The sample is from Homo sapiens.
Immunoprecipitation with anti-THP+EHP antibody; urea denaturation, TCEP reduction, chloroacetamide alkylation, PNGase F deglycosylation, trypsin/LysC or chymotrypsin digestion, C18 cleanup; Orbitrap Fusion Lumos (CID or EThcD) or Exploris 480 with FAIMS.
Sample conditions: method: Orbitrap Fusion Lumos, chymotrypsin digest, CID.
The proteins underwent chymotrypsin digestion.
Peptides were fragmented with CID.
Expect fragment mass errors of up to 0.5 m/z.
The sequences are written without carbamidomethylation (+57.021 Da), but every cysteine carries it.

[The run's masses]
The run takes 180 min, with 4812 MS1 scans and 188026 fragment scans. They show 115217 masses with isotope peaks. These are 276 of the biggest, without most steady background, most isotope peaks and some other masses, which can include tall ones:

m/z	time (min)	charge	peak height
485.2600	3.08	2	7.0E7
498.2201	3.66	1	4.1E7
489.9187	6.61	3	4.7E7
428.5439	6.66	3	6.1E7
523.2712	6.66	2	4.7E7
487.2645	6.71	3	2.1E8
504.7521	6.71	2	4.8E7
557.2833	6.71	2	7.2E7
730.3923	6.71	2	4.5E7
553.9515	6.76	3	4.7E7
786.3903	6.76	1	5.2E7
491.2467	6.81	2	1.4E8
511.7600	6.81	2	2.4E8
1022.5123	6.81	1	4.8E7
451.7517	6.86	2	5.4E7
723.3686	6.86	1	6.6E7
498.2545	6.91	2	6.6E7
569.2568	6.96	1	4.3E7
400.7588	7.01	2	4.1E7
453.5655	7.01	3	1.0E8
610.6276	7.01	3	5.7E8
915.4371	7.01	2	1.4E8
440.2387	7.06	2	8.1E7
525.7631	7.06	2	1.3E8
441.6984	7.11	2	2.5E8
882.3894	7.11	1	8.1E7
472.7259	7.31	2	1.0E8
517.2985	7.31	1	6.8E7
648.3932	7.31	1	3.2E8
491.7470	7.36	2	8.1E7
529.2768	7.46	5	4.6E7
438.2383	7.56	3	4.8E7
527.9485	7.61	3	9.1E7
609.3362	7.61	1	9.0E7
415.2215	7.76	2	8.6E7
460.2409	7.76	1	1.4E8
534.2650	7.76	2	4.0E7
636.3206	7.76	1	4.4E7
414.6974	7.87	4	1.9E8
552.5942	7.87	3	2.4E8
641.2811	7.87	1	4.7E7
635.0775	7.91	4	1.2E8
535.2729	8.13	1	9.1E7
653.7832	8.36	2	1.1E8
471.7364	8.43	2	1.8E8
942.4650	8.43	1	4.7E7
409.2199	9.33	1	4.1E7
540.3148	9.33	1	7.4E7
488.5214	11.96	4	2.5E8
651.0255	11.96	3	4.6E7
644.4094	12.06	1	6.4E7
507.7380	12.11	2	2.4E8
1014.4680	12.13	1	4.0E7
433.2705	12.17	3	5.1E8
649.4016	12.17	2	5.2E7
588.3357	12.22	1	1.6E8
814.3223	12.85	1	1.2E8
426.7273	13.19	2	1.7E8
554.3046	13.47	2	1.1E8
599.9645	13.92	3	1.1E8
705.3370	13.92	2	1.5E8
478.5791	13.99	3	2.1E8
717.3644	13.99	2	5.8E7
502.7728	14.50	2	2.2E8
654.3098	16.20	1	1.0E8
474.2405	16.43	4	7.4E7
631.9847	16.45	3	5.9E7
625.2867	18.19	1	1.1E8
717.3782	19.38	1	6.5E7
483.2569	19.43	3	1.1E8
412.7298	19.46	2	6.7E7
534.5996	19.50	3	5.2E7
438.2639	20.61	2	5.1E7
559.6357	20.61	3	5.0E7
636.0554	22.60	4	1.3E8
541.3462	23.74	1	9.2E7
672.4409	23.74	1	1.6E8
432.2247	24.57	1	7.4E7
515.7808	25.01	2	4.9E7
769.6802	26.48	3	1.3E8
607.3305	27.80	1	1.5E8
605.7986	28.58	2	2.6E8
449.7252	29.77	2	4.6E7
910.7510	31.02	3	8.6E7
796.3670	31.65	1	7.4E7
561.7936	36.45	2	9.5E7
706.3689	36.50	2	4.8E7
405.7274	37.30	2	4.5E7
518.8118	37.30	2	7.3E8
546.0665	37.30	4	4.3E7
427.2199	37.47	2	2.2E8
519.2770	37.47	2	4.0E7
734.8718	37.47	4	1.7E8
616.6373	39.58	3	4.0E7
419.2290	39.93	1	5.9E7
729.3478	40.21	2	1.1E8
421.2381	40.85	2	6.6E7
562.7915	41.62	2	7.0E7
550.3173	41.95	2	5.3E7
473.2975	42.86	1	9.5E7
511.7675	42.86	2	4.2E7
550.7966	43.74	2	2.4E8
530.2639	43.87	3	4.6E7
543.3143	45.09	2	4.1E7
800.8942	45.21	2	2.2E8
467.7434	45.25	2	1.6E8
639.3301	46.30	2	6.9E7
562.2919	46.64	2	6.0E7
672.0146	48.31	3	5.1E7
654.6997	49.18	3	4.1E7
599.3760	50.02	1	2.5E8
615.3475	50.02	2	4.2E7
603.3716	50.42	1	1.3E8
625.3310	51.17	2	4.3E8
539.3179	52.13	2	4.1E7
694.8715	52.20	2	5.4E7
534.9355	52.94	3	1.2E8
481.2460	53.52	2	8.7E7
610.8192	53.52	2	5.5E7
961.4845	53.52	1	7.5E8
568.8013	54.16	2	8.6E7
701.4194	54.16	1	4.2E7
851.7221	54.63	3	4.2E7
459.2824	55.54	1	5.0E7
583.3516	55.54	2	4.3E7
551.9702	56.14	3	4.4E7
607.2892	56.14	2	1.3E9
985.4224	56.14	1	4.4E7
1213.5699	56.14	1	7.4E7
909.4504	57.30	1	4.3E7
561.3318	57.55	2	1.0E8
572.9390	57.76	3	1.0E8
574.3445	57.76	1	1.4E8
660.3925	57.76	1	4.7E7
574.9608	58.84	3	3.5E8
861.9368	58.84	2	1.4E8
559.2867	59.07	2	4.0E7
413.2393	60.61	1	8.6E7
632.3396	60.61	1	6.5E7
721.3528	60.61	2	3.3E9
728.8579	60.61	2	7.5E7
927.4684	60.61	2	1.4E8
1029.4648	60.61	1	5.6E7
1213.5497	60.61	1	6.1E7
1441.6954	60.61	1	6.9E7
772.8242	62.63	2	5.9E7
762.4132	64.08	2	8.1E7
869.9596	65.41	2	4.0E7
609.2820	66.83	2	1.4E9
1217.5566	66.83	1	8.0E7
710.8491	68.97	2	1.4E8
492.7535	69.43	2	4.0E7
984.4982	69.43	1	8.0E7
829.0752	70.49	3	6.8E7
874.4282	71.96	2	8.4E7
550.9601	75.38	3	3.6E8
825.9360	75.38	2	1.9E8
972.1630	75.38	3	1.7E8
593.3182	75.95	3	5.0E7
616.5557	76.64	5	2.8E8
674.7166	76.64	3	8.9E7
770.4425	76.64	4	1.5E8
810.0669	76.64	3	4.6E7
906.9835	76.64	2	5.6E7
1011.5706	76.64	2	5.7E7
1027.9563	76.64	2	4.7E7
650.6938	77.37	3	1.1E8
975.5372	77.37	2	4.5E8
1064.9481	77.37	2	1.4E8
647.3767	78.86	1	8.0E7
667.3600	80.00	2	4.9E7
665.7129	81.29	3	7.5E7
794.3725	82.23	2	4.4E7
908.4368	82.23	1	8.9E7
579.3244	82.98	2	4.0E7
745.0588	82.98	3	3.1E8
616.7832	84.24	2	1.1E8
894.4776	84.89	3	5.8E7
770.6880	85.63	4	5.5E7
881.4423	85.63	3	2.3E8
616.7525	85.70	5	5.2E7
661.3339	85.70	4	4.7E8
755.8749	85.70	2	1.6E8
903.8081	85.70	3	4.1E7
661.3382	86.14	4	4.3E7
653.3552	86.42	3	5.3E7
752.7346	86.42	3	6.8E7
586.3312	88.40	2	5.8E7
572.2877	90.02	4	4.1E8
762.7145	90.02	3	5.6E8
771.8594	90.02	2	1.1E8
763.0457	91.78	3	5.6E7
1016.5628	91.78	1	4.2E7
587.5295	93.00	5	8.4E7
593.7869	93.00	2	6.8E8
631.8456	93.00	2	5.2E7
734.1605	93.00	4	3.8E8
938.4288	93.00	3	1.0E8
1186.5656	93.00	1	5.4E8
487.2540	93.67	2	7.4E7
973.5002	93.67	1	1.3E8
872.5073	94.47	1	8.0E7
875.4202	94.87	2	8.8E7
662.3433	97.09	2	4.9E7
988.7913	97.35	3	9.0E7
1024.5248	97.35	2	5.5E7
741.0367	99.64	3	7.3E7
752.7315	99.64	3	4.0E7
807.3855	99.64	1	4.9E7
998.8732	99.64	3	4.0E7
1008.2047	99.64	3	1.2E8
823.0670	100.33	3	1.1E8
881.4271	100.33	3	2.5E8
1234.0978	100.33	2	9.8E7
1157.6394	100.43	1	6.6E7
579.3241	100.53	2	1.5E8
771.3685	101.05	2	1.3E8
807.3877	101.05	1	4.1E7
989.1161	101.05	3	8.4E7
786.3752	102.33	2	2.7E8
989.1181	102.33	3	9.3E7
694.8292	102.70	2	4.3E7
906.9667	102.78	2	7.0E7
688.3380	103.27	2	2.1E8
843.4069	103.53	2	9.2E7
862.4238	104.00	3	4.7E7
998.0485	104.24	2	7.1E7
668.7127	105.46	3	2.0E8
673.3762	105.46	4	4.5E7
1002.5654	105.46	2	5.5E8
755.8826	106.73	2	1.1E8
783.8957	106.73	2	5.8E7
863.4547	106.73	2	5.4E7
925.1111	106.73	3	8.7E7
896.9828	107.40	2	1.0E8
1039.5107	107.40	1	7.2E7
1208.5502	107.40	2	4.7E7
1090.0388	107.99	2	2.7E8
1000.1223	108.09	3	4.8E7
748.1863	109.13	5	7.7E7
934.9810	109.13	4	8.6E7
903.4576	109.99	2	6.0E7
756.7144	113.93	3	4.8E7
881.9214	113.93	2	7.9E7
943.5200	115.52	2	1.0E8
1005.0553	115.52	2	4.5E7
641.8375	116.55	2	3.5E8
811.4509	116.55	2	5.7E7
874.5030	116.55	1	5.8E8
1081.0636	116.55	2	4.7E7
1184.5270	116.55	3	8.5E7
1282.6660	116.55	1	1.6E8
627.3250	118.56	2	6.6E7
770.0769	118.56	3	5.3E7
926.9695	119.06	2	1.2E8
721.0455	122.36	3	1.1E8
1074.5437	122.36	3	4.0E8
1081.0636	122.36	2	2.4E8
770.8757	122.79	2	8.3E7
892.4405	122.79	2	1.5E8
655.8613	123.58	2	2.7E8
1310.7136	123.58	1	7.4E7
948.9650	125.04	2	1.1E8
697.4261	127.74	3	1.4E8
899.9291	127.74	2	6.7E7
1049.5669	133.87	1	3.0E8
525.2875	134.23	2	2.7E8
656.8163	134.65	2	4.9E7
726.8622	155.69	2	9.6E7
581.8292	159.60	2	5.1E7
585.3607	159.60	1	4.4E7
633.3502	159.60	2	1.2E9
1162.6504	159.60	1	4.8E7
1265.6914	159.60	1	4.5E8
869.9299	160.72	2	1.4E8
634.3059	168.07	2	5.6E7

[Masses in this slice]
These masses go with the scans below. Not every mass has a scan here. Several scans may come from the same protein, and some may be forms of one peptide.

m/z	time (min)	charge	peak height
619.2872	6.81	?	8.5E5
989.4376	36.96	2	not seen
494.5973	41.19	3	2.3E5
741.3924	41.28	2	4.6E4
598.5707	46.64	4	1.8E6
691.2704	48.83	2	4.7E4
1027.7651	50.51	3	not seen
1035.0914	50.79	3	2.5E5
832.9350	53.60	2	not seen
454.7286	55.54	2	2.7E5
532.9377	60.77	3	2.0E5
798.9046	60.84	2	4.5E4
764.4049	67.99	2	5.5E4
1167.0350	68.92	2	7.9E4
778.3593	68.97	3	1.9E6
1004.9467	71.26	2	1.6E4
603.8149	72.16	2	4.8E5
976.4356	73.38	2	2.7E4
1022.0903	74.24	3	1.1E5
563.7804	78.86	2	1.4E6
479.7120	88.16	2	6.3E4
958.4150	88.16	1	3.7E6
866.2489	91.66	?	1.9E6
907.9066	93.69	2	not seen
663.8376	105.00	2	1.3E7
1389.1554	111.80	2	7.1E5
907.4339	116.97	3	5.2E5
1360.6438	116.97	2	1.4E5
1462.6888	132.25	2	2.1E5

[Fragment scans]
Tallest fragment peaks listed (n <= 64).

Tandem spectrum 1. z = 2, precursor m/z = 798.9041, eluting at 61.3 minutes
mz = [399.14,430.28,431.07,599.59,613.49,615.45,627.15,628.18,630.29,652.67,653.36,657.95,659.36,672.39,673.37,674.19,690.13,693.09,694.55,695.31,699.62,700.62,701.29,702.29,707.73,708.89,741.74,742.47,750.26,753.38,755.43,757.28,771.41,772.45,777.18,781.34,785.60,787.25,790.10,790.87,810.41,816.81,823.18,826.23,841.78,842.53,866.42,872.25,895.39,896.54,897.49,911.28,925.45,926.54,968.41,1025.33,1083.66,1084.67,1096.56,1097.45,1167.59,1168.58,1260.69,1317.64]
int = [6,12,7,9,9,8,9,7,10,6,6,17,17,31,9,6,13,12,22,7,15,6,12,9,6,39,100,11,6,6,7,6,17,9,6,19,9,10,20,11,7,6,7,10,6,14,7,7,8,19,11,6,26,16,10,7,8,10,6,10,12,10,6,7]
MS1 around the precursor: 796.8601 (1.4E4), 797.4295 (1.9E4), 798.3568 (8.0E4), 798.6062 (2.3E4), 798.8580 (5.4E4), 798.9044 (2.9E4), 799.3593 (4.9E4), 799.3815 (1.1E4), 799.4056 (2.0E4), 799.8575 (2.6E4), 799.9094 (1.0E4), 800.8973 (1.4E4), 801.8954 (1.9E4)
Peptide candidates:
- DPADDLKAVGGKPAGW	high, 99%
Source protein: IgGFc-binding protein (FCGBP, Q9Y6R7)
Peak annotations:
399.14 b4
430.28 y4
615.45 y6
627.15 b6
672.39 y7
673.37 y7 iso1
693.09 y14++
741.74 y15++
753.38 y8-H2O
755.43 b7
771.41 y8
772.45 y8 iso1
790.10 p-H2O++
842.53 y9
925.45 b9
926.54 b9 iso1
1083.66 y11
1167.59 b12
1168.58 b12 iso1
1317.64 b14-H2O

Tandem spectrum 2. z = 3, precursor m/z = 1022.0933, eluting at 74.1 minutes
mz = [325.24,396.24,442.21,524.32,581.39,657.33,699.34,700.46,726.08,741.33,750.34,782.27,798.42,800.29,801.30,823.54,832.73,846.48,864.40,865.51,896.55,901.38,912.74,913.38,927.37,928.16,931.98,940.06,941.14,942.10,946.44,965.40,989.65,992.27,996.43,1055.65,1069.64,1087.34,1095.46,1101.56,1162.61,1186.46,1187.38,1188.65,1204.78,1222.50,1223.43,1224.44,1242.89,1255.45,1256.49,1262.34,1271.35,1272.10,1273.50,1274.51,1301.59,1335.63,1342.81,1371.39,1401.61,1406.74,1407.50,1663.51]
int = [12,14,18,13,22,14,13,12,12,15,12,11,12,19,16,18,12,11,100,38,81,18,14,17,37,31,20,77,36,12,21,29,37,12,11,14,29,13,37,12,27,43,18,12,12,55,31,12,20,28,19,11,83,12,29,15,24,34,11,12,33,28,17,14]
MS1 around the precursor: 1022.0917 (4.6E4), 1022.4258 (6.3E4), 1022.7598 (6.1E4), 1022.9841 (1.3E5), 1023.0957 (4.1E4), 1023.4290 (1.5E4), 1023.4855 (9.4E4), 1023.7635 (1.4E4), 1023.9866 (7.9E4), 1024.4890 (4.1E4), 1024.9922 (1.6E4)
Peptide candidates:
- [Gln->pyro-Glu]-QVGGAQGCGECVSKPCPSPCTPEQQESF	high, 99%
Source protein: IgGFc-binding protein (FCGBP, Q9Y6R7)
Peak annotations:
325.24 b4
396.24 b5
524.32 b6
581.39 b7
741.33 b8
798.42 b9
864.40 y7
865.51 y7 iso1
896.55 y15++
927.37 b10
940.06 y16++
965.40 y8
989.65 y17++
1069.64 y18++
1087.34 b11
1162.61 y20++
1186.46 b12
1187.38 b12 iso1
1222.50 y10
1223.43 y10 iso1
1242.89 y21++
1255.45 b13-H2O
1271.35 y22++
1273.50 b13
1274.51 b13 iso1
1401.61 b14
1406.74 b26++ or y12

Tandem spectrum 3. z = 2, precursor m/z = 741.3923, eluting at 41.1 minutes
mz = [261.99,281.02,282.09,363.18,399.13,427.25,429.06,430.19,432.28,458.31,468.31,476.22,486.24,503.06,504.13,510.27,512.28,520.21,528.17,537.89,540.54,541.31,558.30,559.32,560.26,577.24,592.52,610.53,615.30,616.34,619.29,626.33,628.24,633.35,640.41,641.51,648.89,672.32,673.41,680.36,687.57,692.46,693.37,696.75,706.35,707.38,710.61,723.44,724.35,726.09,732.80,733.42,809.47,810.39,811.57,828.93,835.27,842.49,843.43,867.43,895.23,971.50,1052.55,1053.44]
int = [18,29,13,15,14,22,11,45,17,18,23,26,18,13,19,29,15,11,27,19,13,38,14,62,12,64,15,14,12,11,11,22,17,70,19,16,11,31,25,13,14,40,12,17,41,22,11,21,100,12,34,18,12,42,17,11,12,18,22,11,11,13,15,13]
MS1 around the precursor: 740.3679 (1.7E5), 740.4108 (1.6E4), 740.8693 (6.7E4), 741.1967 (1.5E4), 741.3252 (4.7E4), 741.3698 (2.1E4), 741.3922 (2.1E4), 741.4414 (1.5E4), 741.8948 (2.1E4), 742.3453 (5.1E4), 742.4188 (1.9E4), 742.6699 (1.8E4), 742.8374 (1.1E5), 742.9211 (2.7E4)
Compared with scan 1, the neutral mass is about 115.02 Da lighter. Recurring here: scan 1's y4, y6, y7 and y9. Shifted by that mass: that scan's b6 to 512.28 (b5 here), b7 to 640.41 (b6 here), b9 to 810.39 (b8 here), b12 to 1052.55 (b11 here).
Peptide candidates:
- PADDLKAVGGKPAGW	high, 99%
Source protein: IgGFc-binding protein (FCGBP, Q9Y6R7)
Peak annotations:
261.99 y2
399.13 b4
430.19 y4
512.28 b5
541.31 y5-NH3
558.30 y5
615.30 y6
640.41 b6
672.32 y7
732.80 p-H2O++
810.39 b8
811.57 b8 iso1
842.49 y9
867.43 b9
1052.55 b11
1053.44 b11 iso1

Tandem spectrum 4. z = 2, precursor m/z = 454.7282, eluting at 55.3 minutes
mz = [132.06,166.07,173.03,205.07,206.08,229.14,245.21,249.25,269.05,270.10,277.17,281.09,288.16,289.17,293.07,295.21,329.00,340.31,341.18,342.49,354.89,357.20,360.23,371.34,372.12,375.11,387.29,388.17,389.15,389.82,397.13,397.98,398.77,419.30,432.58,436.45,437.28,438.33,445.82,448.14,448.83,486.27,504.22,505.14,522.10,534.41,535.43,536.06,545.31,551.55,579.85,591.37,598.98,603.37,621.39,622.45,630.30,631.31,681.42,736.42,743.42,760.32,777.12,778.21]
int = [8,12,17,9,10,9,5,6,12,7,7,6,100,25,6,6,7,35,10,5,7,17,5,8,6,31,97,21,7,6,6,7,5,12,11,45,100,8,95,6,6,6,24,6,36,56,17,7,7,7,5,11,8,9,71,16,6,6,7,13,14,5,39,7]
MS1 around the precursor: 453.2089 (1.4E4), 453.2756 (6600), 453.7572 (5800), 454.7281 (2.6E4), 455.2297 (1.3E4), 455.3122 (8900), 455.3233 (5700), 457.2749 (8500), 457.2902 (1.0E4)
Peptide candidates:
- DGDSFVRL	high, 99%
Source protein: IgGFc-binding protein (FCGBP, Q9Y6R7)
Peak annotations:
132.06 y1
173.03 b2
288.16 y2 or b3
357.20 b4-H2O
375.11 b4
387.29 y3
388.17 y3 iso1
445.82 p-H2O++
504.22 b5-H2O
505.14 b5-H2O iso1
522.10 b5
534.41 y4
535.43 y4 iso1
603.37 y5-H2O or b6-H2O
621.39 y5
622.45 y5 iso1
736.42 y6
760.32 b7-NH3
777.12 b7
778.21 b7 iso1

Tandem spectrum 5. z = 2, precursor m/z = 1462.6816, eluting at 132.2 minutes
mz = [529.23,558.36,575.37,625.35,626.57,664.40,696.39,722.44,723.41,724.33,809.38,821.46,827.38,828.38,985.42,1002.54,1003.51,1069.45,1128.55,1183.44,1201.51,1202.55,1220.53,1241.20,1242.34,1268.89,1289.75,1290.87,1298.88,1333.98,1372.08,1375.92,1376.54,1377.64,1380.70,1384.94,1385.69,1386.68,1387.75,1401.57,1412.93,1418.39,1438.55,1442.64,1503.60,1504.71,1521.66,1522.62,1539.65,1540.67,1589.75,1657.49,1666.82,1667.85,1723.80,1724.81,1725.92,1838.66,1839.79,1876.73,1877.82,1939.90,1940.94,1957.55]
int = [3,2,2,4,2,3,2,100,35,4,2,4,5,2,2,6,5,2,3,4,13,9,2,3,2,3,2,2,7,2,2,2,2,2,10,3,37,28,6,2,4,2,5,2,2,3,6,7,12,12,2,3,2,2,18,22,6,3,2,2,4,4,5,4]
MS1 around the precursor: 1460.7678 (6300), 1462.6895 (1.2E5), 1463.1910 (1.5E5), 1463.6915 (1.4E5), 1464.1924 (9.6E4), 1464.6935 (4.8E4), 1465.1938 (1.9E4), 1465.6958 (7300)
Peptide candidates:
- GGPDACGVISATDGPLAPCHGLVPPAQYF	fairly high, 90%
Source protein: IgGFc-binding protein (FCGBP, Q9Y6R7)
Peak annotations:
625.35 y5
722.44 y6
723.41 y6 iso1
809.38 b9-H2O
821.46 y7
827.38 b9
828.38 b9 iso1
985.42 b11
1128.55 y10
1183.44 b13-H2O
1201.51 b13
1202.55 b13 iso1
1385.69 y12
1386.68 y12 iso1
1521.66 b17-H2O
1539.65 b17
1540.67 b17 iso1
1723.80 y16
1724.81 y16 iso1
1939.90 y18
1940.94 y18 iso1

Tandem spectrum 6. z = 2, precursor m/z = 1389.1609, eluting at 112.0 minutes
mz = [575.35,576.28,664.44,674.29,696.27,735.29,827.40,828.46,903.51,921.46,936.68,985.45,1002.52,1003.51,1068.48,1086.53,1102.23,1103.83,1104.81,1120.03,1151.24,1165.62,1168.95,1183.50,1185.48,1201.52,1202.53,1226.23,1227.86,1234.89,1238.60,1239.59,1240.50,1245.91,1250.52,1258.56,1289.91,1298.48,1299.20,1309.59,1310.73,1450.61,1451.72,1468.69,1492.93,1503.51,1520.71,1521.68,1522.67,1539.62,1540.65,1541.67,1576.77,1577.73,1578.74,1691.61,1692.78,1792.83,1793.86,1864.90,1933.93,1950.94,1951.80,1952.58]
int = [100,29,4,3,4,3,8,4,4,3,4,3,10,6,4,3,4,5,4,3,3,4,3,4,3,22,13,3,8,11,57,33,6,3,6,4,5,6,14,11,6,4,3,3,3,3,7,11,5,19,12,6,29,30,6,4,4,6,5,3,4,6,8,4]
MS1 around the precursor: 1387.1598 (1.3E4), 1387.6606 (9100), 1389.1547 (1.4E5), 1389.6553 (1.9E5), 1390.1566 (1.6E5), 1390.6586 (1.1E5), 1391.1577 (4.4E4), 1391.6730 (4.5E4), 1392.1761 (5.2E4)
Against scan 5, this peptide measures about 147.04 Da lighter. The peaks in common include scan 5's b9, b11, b13 and b17. Shifted by that mass: scan 5's y6 to 575.35 (y5 here), y7 to 674.29 (y6 here), y12 to 1238.60 (y11 here), y16 to 1576.77 (y15 here), y18 to 1792.83 (y17 here).
Peptide candidates:
- GGPDACGVISATDGPLAPCHGLVPPAQY	fairly high, 90%
Source protein: IgGFc-binding protein (FCGBP, Q9Y6R7)
Peak annotations:
575.35 y5
576.28 y5 iso1
674.29 y6
696.27 b8-H2O
827.40 b9
828.46 b9 iso1
985.45 b11
1068.48 b12-H2O
1086.53 b12
1183.50 b13-H2O
1201.52 b13
1202.53 b13 iso1
1226.23 y24++
1234.89 b26++
1238.60 y11
1239.59 y11 iso1
1258.56 b14
1309.59 y12
1310.73 y12 iso1
1450.61 b16-H2O
1451.72 b16-H2O iso1
1468.69 b16
1521.68 b17-H2O
1522.67 b17-H2O iso1
1539.62 b17
1540.65 b17 iso1
1576.77 y15
1577.73 y15 iso1
1792.83 y17
1793.86 y17 iso1
1950.94 y19
1951.80 y19 iso1

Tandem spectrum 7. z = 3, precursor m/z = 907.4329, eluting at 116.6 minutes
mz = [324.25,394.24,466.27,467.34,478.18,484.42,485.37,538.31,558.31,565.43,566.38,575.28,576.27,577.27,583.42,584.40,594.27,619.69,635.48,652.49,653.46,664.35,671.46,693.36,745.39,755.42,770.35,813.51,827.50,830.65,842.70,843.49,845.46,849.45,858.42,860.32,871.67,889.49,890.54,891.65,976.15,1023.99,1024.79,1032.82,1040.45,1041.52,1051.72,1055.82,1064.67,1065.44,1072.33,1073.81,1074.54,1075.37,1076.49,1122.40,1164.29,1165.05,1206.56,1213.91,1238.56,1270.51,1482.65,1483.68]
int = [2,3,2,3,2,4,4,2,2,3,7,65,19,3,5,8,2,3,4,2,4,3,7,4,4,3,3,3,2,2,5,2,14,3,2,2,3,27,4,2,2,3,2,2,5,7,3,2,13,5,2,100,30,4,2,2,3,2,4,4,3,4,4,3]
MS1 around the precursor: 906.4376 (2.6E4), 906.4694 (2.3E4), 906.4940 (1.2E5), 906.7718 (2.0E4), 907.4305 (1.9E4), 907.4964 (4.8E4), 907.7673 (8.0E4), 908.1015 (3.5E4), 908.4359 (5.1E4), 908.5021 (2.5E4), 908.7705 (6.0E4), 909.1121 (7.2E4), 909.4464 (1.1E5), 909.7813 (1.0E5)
Against scan 6, the neutral mass is about 57.03 Da lighter. The peaks in common include that scan's y5 and y11. Moved by the same mass: scan 6's b9 to 770.35 (b8 here), b17 to 1482.65 (b16 here).
Peptide candidates:
- GPDACGVISATDGPLAPCHGLVPPAQY	fairly high, 90%
Source protein: IgGFc-binding protein (FCGBP, Q9Y6R7)
Peak annotations:
478.18 y4
575.28 y5
576.27 y5 iso1
770.35 b8
827.50 y8-NH3
976.15 y19++
1064.67 b22-H2O++
1073.81 b22++
1238.56 y11
1482.65 b16
1483.68 b16 iso1

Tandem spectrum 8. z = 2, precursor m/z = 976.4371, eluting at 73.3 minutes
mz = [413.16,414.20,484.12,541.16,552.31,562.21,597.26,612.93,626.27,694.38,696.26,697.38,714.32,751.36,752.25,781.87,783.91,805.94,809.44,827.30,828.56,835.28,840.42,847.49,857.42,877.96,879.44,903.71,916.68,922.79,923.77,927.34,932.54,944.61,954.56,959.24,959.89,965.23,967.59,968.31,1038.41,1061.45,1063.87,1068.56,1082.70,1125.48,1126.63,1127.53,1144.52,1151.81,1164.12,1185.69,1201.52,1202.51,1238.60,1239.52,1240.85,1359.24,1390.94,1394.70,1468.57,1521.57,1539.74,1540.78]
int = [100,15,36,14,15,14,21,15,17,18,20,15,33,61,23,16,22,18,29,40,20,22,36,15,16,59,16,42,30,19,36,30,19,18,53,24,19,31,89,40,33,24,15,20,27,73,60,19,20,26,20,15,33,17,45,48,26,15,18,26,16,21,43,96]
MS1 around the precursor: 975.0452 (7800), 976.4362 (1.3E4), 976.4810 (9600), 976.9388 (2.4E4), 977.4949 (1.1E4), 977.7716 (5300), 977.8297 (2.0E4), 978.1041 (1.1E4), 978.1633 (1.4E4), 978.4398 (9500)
Compared with scan 6, this peptide measures about 825.45 Da lighter. Recurring here: that scan's b9, b13, b16 and b17. Moved by the same mass: that scan's y11 to 413.16 (y3 here), y12 to 484.12 (y4 here), y15 to 751.36 (y7 here), y19 to 1125.48 (y11 here).
Peptide candidates:
- GGPDACGVISATDGPLAPCH	high, 99%
Source protein: IgGFc-binding protein (FCGBP, Q9Y6R7)
Peak annotations:
413.16 y3
414.20 y3 iso1
484.12 y4
597.26 y5 or b7-H2O
694.38 y6
696.26 b8-H2O
714.32 b8
751.36 y7
752.25 y7 iso1
809.44 b9-H2O
827.30 b9
967.59 p-H2O++
1038.41 y10
1068.56 b12-H2O
1125.48 y11
1126.63 y11 iso1
1201.52 b13
1202.51 b13 iso1
1238.60 y12
1394.70 y14
1468.57 b16
1539.74 b17

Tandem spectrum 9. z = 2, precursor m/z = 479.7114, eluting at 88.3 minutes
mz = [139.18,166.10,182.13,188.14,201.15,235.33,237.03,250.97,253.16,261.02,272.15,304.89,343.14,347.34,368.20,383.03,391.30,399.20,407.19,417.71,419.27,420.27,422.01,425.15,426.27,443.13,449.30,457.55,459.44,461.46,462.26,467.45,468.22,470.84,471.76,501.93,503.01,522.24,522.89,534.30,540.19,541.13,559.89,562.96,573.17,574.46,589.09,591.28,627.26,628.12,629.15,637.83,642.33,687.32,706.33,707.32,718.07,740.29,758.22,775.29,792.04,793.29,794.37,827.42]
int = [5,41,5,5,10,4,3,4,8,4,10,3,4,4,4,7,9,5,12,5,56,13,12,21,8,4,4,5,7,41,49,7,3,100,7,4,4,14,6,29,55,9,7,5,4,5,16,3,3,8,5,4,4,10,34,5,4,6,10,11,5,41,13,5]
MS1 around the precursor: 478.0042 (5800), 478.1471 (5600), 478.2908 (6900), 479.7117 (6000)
Peptide candidates:
- SLAFDGDSF	high, 99%
Source protein: IgGFc-binding protein (FCGBP, Q9Y6R7)
Peak annotations:
166.10 y1
201.15 b2
253.16 y2
272.15 b3
368.20 y3
391.30 a4
407.19 y4-H2O
419.27 b4
420.27 b4 iso1
425.15 y4
426.27 y4 iso1
470.84 p-H2O++
522.24 y5-H2O
534.30 b5
540.19 y5
541.13 y5 iso1
591.28 b6
687.32 y6
706.33 b7
707.32 b7 iso1
740.29 y7-H2O
758.22 y7
775.29 b8-H2O
793.29 b8
794.37 b8 iso1

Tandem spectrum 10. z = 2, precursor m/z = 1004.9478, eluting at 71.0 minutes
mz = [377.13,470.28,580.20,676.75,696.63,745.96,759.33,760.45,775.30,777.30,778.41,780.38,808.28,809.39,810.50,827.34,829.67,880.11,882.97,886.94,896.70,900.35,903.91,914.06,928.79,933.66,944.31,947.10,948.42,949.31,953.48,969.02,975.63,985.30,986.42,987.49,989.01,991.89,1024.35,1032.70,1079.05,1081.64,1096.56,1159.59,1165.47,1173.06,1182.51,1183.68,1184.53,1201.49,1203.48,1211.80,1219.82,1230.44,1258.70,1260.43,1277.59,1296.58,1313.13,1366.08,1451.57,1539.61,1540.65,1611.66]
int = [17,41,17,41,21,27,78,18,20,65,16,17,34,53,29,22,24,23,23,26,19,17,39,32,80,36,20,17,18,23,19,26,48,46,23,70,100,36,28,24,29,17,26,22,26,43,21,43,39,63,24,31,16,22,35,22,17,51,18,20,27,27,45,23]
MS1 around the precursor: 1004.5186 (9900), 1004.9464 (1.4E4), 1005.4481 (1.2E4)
Relative to scan 8, this peptide measures about 57.02 Da heavier. The peaks in common include that scan's b9, b13 and b17. Shifted by that mass: scan 8's y3 to 470.28 (y4 here), y7 to 808.28 (y8 here), y11 to 1182.51 (y12 here), y14 to 1451.57 (y15 here).
Peptide candidates:
- GGPDACGVISATDGPLAPCHG	fairly high, 90%
Source protein: IgGFc-binding protein (FCGBP, Q9Y6R7)
Peak annotations:
470.28 y4
808.28 y8
809.39 b9-H2O
810.50 b9-H2O iso1
827.34 b9
985.30 b11
986.42 b11 iso1
1024.35 y10
1182.51 y12
1201.49 b13
1230.44 a14
1258.70 b14
1277.59 y13-H2O
1451.57 y15
1539.61 b17
1611.66 y16

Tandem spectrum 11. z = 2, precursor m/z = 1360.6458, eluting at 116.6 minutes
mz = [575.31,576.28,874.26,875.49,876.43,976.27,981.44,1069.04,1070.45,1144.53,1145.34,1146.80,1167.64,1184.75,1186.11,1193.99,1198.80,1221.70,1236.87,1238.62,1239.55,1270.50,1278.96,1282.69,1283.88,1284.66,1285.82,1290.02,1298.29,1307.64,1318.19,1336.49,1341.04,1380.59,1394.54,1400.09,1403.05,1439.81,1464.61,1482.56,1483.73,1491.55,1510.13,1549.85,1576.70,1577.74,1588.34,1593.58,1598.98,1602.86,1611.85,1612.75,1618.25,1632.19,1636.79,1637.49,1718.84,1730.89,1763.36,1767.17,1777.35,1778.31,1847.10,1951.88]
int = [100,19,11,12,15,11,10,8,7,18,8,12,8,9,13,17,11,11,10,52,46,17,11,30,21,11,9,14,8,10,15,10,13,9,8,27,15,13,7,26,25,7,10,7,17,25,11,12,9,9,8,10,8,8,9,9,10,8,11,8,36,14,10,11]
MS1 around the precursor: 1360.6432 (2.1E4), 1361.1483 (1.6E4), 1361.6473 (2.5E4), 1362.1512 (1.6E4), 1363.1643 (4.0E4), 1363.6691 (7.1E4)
Same neutral mass as scan 7, at another charge and at about the same time. The peaks in common include that scan's b16, y5, y11 and y19++.
Peptide candidates:
- GPDACGVISATDGPLAPCHGLVPPAQY	fairly high, 90%
Source protein: IgGFc-binding protein (FCGBP, Q9Y6R7)
Peak annotations:
575.31 y5
576.28 y5 iso1
976.27 y19++
981.44 y9
1144.53 b12
1145.34 b12 iso1
1238.62 y11
1239.55 y11 iso1
1464.61 b16-H2O
1482.56 b16
1483.73 b16 iso1
1576.70 y15

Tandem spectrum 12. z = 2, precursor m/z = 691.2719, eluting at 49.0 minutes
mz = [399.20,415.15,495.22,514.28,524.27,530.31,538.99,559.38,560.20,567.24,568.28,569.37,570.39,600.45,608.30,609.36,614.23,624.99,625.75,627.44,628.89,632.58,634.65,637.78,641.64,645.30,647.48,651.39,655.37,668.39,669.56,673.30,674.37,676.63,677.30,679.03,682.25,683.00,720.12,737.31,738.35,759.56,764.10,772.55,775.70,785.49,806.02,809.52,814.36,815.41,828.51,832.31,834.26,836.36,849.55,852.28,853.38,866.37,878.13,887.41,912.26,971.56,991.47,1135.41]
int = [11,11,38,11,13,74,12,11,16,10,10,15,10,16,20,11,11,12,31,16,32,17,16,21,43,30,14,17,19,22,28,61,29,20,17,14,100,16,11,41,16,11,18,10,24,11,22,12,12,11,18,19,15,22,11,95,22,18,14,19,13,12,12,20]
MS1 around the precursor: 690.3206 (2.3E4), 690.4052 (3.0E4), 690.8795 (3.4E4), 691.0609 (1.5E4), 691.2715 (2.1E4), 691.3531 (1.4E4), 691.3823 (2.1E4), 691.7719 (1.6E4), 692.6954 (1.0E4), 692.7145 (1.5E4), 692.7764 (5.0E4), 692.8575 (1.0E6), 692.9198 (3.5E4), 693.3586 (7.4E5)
Peptide candidates:
- CGNYNQDPADDL	fairly high, 90%
Source protein: IgGFc-binding protein (FCGBP, Q9Y6R7)
Peak annotations:
495.22 b4
530.31 y5
645.30 y6
682.25 p-H2O++
737.31 b6
738.35 b6 iso1
852.28 b7
853.38 b7 iso1
887.41 y8
1135.41 b10

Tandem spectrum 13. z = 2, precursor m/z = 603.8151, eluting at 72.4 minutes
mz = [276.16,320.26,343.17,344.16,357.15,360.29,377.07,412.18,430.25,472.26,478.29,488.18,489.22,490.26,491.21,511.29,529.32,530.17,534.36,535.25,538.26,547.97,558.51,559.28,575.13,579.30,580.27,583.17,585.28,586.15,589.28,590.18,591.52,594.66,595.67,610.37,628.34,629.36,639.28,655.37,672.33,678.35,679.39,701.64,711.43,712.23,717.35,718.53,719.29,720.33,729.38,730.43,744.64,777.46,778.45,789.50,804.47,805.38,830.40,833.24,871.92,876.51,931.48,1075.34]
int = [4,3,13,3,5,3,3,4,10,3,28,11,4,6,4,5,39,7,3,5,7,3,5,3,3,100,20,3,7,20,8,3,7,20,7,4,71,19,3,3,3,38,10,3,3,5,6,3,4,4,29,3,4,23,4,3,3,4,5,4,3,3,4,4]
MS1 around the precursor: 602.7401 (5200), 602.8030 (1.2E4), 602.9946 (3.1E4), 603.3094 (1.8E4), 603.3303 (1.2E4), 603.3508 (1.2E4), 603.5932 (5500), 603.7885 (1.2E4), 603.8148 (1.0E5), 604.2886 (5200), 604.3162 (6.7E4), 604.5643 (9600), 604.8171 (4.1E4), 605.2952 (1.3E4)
Peptide candidates:
- SGADVVVTTTSGL	high, 99%
Source protein: IgGFc-binding protein (FCGBP, Q9Y6R7)
Peak annotations:
276.16 y3
412.18 b5-H2O
430.25 b5
478.29 y5
511.29 b6-H2O
529.32 b6
530.17 b6 iso1
579.30 y6
580.27 y6 iso1
594.66 p-H2O++
610.37 b7-H2O
628.34 b7
629.36 b7 iso1
678.35 y7
679.39 y7 iso1
711.43 b8-H2O
729.38 b8
730.43 b8 iso1
777.46 y8
778.45 y8 iso1
830.40 b9
876.51 y9
931.48 b10

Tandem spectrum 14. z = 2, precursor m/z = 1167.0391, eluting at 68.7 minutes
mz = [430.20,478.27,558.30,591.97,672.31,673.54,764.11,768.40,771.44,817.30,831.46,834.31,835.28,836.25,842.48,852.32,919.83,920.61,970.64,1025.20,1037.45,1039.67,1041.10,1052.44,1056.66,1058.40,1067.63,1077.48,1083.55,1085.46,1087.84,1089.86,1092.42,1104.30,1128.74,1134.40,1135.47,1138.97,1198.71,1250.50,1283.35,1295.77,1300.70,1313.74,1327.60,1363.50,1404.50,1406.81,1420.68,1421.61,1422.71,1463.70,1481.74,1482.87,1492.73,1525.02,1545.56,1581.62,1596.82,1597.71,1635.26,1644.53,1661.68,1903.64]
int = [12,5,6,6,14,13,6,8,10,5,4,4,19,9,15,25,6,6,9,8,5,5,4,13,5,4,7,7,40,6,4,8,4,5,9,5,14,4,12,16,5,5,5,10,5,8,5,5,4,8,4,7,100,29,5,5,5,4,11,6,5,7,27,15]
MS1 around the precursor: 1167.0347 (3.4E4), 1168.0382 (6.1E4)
Compared with scan 1, the neutral mass is about 736.27 Da heavier. Recurring here: that scan's y4, y7, y8, y9 and y11. Moved by the same mass: that scan's b4 to 1135.47 (b10 here), b6 to 1363.50 (b12 here), b9 to 1661.68 (b15 here).
Peptide candidates:
- CGNYNQDPADDLKAVGGKPAGW	high, 99%
Source protein: IgGFc-binding protein (FCGBP, Q9Y6R7)
Peak annotations:
430.20 y4
478.27 b4-NH3
558.30 y5
672.31 y7
771.44 y8
834.31 b7-H2O
835.28 b7-NH3
836.25 b7-NH3 iso1
842.48 y9
852.32 b7
970.64 y10
1083.55 y11
1135.47 b10
1198.71 y12
1250.50 b11
1295.77 y13-H2O
1313.74 y13
1363.50 b12
1481.74 y15
1482.87 y15 iso1
1545.56 b14-NH3
1596.82 y16
1597.71 y16 iso1
1661.68 b15

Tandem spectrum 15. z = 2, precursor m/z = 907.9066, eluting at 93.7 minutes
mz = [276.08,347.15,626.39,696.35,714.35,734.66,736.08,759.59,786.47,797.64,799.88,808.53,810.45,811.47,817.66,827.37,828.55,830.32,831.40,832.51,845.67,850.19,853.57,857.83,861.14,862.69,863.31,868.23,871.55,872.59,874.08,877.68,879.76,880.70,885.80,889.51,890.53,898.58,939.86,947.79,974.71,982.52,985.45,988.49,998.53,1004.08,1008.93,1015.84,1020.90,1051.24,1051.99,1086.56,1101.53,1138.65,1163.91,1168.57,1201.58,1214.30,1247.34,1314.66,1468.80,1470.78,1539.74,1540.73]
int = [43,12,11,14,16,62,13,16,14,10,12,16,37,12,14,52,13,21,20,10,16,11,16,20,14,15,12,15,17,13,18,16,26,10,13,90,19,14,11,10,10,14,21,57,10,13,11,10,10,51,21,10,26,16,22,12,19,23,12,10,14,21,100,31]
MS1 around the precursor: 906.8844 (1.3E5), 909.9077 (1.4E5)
Against scan 8, this peptide measures about 137.06 Da lighter. Shared peaks include that scan's b8, b9, b13, b16 and b17. Shifted by that mass: scan 8's y3 to 276.08 (y2 here), y4 to 347.15 (y3 here), y11 to 988.49 (y10 here), y12 to 1101.53 (y11 here).
Peptide candidates:
- GGPDACGVISATDGPLAPC	fairly high, 90%
Source protein: IgGFc-binding protein (FCGBP, Q9Y6R7)
Peak annotations:
276.08 y2
347.15 y3
696.35 b8-H2O
714.35 b8
827.37 b9
828.55 b9 iso1
830.32 y8
985.45 b11
988.49 y10
1086.56 b12
1101.53 y11
1201.58 b13
1468.80 b16
1539.74 b17
1540.73 b17 iso1

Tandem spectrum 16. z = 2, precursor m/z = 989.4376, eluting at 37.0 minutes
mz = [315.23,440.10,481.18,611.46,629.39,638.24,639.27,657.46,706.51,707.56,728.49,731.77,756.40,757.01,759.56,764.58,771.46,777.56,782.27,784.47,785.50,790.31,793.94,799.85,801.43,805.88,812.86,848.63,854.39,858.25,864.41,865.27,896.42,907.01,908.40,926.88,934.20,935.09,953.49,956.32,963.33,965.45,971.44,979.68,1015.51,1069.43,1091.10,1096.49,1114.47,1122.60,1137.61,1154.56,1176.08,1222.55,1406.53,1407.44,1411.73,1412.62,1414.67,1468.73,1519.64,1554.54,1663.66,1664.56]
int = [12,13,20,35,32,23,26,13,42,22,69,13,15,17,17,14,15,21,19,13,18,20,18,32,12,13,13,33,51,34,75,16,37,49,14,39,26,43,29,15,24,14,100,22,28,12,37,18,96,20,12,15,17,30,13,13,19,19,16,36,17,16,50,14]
Against scan 2, the neutral mass is about 1086.40 Da lighter. The peaks in common include that scan's y7, y8, y10 and y15++. Moved by the same mass: that scan's b14 to 315.23 (b3 here).
Peptide candidates:
- VSKPCPSPCTPEQQESF	high, 99%
Source protein: IgGFc-binding protein (FCGBP, Q9Y6R7)
Peak annotations:
315.23 b3
638.24 y5
756.40 b7
864.41 y7
865.27 y7 iso1
896.42 y15++
907.01 b16++
965.45 y8
1096.49 b10-H2O
1114.47 b10
1222.55 y10
1406.53 y12
1407.44 y12 iso1
1468.73 b13
1663.66 y14
1664.56 y14 iso1

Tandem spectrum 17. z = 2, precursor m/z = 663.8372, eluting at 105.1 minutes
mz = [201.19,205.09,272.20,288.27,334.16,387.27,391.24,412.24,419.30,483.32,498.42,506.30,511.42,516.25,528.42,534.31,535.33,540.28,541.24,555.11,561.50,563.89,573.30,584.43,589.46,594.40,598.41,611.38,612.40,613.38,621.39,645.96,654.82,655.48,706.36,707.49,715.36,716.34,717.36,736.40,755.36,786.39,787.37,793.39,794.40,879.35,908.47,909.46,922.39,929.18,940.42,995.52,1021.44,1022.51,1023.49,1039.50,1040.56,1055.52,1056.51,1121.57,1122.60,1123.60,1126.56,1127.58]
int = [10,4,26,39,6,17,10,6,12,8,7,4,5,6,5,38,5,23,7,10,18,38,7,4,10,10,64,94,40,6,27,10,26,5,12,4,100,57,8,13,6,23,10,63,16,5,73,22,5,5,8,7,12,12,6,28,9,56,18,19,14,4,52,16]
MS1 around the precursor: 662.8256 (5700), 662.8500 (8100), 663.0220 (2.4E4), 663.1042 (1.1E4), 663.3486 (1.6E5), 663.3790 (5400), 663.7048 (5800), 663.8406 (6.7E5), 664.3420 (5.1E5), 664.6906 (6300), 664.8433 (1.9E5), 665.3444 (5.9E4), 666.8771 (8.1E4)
Against scan 9, this peptide measures about 368.25 Da heavier. The peaks in common include scan 9's b2, b3, b4 and b7. Moved by the same mass: scan 9's y2 to 621.39 (y5 here), y3 to 736.40 (y6 here), y4 to 793.39 (y7 here), y5 to 908.47 (y8 here), y6 to 1055.52 (y9 here).
Peptide candidates:
- SLAFDGDSFVRL	high, 99%
Source protein: IgGFc-binding protein (FCGBP, Q9Y6R7)
Peak annotations:
201.19 b2
272.20 b3
288.27 y2
387.27 y3
391.24 a4
419.30 b4
506.30 a5
516.25 b5-H2O
528.42 y9++
534.31 y4 or b5
563.89 y10++
573.30 b6-H2O
598.41 b11++
621.39 y5
654.82 p-H2O++
706.36 b7
707.49 b7 iso1
736.40 y6
793.39 y7
794.40 y7 iso1
908.47 y8
909.46 y8 iso1
922.39 b9-H2O
940.42 b9
1021.44 b10-H2O
1039.50 b10
1040.56 b10 iso1
1055.52 y9
1056.51 y9 iso1
1126.56 y10
1127.58 y10 iso1

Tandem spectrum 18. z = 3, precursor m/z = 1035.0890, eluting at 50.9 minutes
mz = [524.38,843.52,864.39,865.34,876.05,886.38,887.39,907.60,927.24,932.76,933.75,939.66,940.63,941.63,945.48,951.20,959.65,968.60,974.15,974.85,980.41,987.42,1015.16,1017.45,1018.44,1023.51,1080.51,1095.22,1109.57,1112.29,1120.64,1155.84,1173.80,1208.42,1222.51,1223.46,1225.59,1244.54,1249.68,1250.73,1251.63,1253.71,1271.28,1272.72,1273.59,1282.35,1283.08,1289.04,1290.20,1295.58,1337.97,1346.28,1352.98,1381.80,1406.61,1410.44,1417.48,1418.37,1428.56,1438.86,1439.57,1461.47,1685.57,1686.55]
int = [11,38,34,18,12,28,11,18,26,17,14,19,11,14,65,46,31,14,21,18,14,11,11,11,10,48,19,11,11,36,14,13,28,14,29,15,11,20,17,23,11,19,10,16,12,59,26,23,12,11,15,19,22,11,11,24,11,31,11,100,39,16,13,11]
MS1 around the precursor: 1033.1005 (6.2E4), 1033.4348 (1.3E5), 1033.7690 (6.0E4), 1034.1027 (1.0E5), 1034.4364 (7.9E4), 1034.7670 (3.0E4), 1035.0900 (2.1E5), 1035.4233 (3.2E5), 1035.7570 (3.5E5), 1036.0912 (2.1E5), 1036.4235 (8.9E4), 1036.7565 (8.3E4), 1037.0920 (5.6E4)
Peptide candidates:
- QVGGAQGCGECVSKPCPSPCTPEQQESF with a sodium ion in place of a proton (+21.982 Da); the site is not settled	fairly high, 90%
Source protein: IgGFc-binding protein (FCGBP, Q9Y6R7)
Peak annotations:
886.38 y7
887.39 y7 iso1
907.60 y15++
951.20 y16++
987.42 y8
1080.51 y18++
1109.57 b21++
1173.80 y20++
1222.51 b23++
1244.54 y10
1253.71 y21++
1282.35 y22++
1346.28 y23++
1381.80 y24++
1410.44 y25++ or y12-H2O
1428.56 y12
1438.86 y26++
1685.57 y14
1686.55 y14 iso1

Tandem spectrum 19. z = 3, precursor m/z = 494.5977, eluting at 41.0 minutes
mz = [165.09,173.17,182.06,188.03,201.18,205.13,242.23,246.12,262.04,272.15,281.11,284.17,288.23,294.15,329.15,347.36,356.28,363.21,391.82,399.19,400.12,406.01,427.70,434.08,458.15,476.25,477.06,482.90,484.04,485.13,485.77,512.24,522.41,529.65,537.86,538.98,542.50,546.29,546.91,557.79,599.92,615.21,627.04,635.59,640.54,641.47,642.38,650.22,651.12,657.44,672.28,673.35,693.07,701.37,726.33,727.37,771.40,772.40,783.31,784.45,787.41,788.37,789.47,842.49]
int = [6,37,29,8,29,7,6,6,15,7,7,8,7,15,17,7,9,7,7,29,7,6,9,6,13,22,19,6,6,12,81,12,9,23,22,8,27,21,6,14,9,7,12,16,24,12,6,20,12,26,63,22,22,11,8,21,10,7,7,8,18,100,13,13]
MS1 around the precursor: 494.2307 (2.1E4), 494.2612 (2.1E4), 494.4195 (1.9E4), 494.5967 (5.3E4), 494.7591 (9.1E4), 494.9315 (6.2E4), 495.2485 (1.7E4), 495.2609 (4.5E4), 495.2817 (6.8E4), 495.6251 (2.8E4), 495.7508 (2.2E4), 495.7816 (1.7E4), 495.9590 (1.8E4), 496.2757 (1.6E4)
The same neutral mass as scan 3, at another charge and at about the same time. The peaks in common include scan 3's b4, b5, y2, y6, y7 and y9.
Peptide candidates:
- PADDLKAVGGKPAGW	high, 99%
Source protein: IgGFc-binding protein (FCGBP, Q9Y6R7)
Peak annotations:
205.13 y1
262.04 y2
284.17 b3
356.28 b7++
399.19 b4
400.12 b4 iso1
406.01 b8++
485.77 y10++
512.24 b5
542.50 y11++
599.92 y12++
615.21 y6
657.44 y13++
672.28 y7
673.35 y7 iso1
693.07 y14++
771.40 y8
842.49 y9

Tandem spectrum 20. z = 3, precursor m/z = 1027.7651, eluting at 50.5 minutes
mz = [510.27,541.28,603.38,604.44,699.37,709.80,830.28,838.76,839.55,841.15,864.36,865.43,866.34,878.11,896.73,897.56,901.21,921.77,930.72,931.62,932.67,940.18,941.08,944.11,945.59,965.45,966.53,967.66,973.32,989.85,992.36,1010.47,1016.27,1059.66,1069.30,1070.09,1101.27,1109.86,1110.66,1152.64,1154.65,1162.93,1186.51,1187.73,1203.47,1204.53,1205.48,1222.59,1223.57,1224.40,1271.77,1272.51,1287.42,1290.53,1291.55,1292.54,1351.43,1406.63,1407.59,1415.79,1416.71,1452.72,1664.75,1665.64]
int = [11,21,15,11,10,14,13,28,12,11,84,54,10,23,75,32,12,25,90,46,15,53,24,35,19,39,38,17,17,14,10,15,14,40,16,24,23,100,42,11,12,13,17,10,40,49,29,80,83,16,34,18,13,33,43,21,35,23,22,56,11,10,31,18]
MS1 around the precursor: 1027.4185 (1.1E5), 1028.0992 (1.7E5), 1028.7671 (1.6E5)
Against scan 2, this peptide measures about 17.02 Da heavier. The peaks in common include scan 2's y7, y8, y15++, y16++, y17++, y18++ and y20++. Moved by the same mass: that scan's b6 to 541.28, b12 to 1203.47, b13 to 1290.53.
Peptide candidates:
- QVGGAQGCGECVSKPCPSPCTPEQQESF	fairly high, 90%
Source protein: IgGFc-binding protein (FCGBP, Q9Y6R7)
Peak annotations:
510.27 y4
541.28 b6
709.80 b14++
838.76 b16++
864.36 y7
865.43 y7 iso1
878.11 b17-H2O++
896.73 y15++
930.72 b18++
940.18 y16++
965.45 y8
989.85 y17++
1069.30 y18++
1109.86 b21++
1162.93 y20++
1186.51 b12-NH3
1203.47 b12
1204.53 y10-H2O
1222.59 y10 or b23++
1272.51 b13-H2O
1290.53 b13
1291.55 y11-H2O
1406.63 y12
1407.59 y12 iso1

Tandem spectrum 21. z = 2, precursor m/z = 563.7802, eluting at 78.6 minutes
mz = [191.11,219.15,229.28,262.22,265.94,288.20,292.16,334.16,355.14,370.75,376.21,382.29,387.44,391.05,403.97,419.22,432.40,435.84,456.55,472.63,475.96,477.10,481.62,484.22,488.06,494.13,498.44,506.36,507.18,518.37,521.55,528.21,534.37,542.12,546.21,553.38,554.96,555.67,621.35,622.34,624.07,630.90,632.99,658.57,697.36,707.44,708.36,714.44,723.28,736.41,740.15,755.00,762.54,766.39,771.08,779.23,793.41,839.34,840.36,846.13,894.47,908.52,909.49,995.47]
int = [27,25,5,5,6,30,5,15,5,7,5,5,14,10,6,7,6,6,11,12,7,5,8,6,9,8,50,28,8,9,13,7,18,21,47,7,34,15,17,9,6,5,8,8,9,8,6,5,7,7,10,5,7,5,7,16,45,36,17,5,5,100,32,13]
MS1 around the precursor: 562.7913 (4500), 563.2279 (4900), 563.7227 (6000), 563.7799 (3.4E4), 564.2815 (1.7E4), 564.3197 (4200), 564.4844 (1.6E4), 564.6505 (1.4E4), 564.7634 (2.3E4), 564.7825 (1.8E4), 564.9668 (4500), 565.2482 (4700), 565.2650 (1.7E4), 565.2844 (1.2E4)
Relative to scan 17, this peptide measures about 200.11 Da lighter. Recurring here: scan 17's y2, y5, y6, y7 and y8. Shifted by that mass, divided by the ion's charge: scan 17's b4 to 219.15 (b2 here), b9 to 740.15 (b7 here), b10 to 839.34 (b8 here), b11++ to 498.44 (b9++ here).
Peptide candidates:
- AFDGDSFVRL	high, 99%
Source protein: IgGFc-binding protein (FCGBP, Q9Y6R7)
Peak annotations:
191.11 a2
219.15 b2
288.20 y2
334.16 b3
391.05 b4
498.44 b9++
534.37 y4
554.96 p-H2O++
621.35 y5
736.41 y6
740.15 b7
793.41 y7
839.34 b8
840.36 b8 iso1
908.52 y8
909.49 y8 iso1
995.47 b9

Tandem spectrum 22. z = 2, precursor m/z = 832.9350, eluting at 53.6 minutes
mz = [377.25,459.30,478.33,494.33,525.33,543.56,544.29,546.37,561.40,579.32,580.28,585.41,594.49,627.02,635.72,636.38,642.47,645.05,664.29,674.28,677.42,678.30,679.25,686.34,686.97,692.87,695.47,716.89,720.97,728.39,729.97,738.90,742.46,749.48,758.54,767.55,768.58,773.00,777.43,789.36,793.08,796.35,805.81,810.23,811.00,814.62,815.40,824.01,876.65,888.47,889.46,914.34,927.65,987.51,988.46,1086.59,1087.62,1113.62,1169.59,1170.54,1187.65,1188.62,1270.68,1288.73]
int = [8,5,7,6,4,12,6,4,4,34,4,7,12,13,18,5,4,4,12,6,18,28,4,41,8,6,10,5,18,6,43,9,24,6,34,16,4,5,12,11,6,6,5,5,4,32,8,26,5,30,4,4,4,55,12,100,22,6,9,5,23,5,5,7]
Compared with scan 13, the neutral mass is about 458.24 Da heavier. Recurring here: scan 13's y5, y6, y7, y8 and y9. Shifted by that mass: that scan's b5 to 888.47 (b9 here), b6 to 987.51 (b10 here), b7 to 1086.59 (b11 here), b8 to 1187.65 (b12 here), b9 to 1288.73 (b13 here).
Peptide candidates:
- HAHLSGADVVVTTTSGL	high, 99%
Source protein: IgGFc-binding protein (FCGBP, Q9Y6R7)
Peak annotations:
377.25 y4
459.30 b4
478.33 y5
546.37 b5
561.40 y6-H2O
579.32 y6
580.28 y6 iso1
594.49 b12++
674.28 b7
678.30 y7
679.25 y7 iso1
695.47 b14++
738.90 b15++
767.55 b16++
777.43 y8
789.36 b8
824.01 p-H2O++
876.65 y9
888.47 b9
889.46 b9 iso1
987.51 b10
988.46 b10 iso1
1086.59 b11
1087.62 b11 iso1
1169.59 b12-H2O
1170.54 b12-H2O iso1
1187.65 b12
1270.68 b13-H2O
1288.73 b13

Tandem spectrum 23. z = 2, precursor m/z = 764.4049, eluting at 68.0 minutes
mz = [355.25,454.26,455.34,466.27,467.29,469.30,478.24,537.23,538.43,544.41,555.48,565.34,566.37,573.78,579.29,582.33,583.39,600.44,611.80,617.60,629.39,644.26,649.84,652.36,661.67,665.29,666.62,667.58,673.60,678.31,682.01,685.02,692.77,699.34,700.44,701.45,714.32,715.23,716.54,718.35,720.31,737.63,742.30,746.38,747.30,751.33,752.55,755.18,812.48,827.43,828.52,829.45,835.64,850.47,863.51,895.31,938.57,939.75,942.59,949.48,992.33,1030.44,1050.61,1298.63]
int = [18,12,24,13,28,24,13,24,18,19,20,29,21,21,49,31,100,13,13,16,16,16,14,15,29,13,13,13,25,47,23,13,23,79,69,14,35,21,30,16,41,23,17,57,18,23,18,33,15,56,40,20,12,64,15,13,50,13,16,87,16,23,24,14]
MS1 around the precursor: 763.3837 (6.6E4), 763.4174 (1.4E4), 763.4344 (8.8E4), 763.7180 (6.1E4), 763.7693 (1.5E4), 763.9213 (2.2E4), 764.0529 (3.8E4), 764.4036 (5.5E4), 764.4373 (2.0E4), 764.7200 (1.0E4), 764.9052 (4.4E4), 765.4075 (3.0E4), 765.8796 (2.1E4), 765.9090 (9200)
Compared with scan 22, this peptide measures about 137.06 Da lighter. Shared peaks include scan 22's y5, y6 and y7. Shifted by that mass: that scan's b7 to 537.23 (b6 here), b8 to 652.36 (b7 here), b9 to 751.33 (b8 here), b10 to 850.47 (b9 here), b11 to 949.48 (b10 here).
Peptide candidates:
- AHLSGADVVVTTTSGL	high, 99%
Source protein: IgGFc-binding protein (FCGBP, Q9Y6R7)
Peak annotations:
466.27 b5
478.24 y5
537.23 b6
579.29 y6
652.36 b7
678.31 y7
751.33 b8
755.18 p-H2O++
850.47 b9
949.48 b10
1050.61 b11

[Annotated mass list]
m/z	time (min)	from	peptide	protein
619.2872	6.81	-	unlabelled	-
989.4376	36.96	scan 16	VSKPCPSPCTPEQQESF	FCGBP
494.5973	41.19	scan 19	PADDLKAVGGKPAGW	FCGBP
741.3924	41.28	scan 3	PADDLKAVGGKPAGW	FCGBP
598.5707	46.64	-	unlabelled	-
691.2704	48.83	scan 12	CGNYNQDPADDL	FCGBP
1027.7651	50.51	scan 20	QVGGAQGCGECVSKPCPSPCTPEQQESF	FCGBP
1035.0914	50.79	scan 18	QVGGAQGCGECVSKPCPSPCTPEQQESF + a sodium ion in place of a proton (+21.982 Da) (site open)	FCGBP
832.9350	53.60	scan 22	HAHLSGADVVVTTTSGL	FCGBP
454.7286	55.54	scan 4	DGDSFVRL	FCGBP
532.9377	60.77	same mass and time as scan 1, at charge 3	DPADDLKAVGGKPAGW	FCGBP
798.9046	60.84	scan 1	DPADDLKAVGGKPAGW	FCGBP
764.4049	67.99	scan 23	AHLSGADVVVTTTSGL	FCGBP
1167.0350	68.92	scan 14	CGNYNQDPADDLKAVGGKPAGW	FCGBP
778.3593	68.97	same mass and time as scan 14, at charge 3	CGNYNQDPADDLKAVGGKPAGW	FCGBP
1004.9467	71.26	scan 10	GGPDACGVISATDGPLAPCHG	FCGBP
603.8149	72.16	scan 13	SGADVVVTTTSGL	FCGBP
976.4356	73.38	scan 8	GGPDACGVISATDGPLAPCH	FCGBP
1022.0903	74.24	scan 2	[Gln->pyro-Glu]-QVGGAQGCGECVSKPCPSPCTPEQQESF	FCGBP
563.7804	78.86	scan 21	AFDGDSFVRL	FCGBP
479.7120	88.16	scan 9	SLAFDGDSF	FCGBP
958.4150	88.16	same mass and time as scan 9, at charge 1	SLAFDGDSF	FCGBP
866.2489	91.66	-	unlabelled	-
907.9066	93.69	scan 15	GGPDACGVISATDGPLAPC	FCGBP
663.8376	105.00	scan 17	SLAFDGDSFVRL	FCGBP
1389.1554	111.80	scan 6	GGPDACGVISATDGPLAPCHGLVPPAQY	FCGBP
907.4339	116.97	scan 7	GPDACGVISATDGPLAPCHGLVPPAQY	FCGBP
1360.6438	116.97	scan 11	GPDACGVISATDGPLAPCHGLVPPAQY	FCGBP
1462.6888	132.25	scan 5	GGPDACGVISATDGPLAPCHGLVPPAQYF	FCGBP

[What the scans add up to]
- Scans 1, 2, 3, 4, 5, 6, 7, 8, 9, 10, 11, 12, 13, 14, 15, 16, 17, 18, 19, 20, 21, 22 and 23: 19 peptides of IgGFc-binding protein (FCGBP, Q9Y6R7). These scans cover residues 2169-2197 and 2211-2289 of its 5405 residues.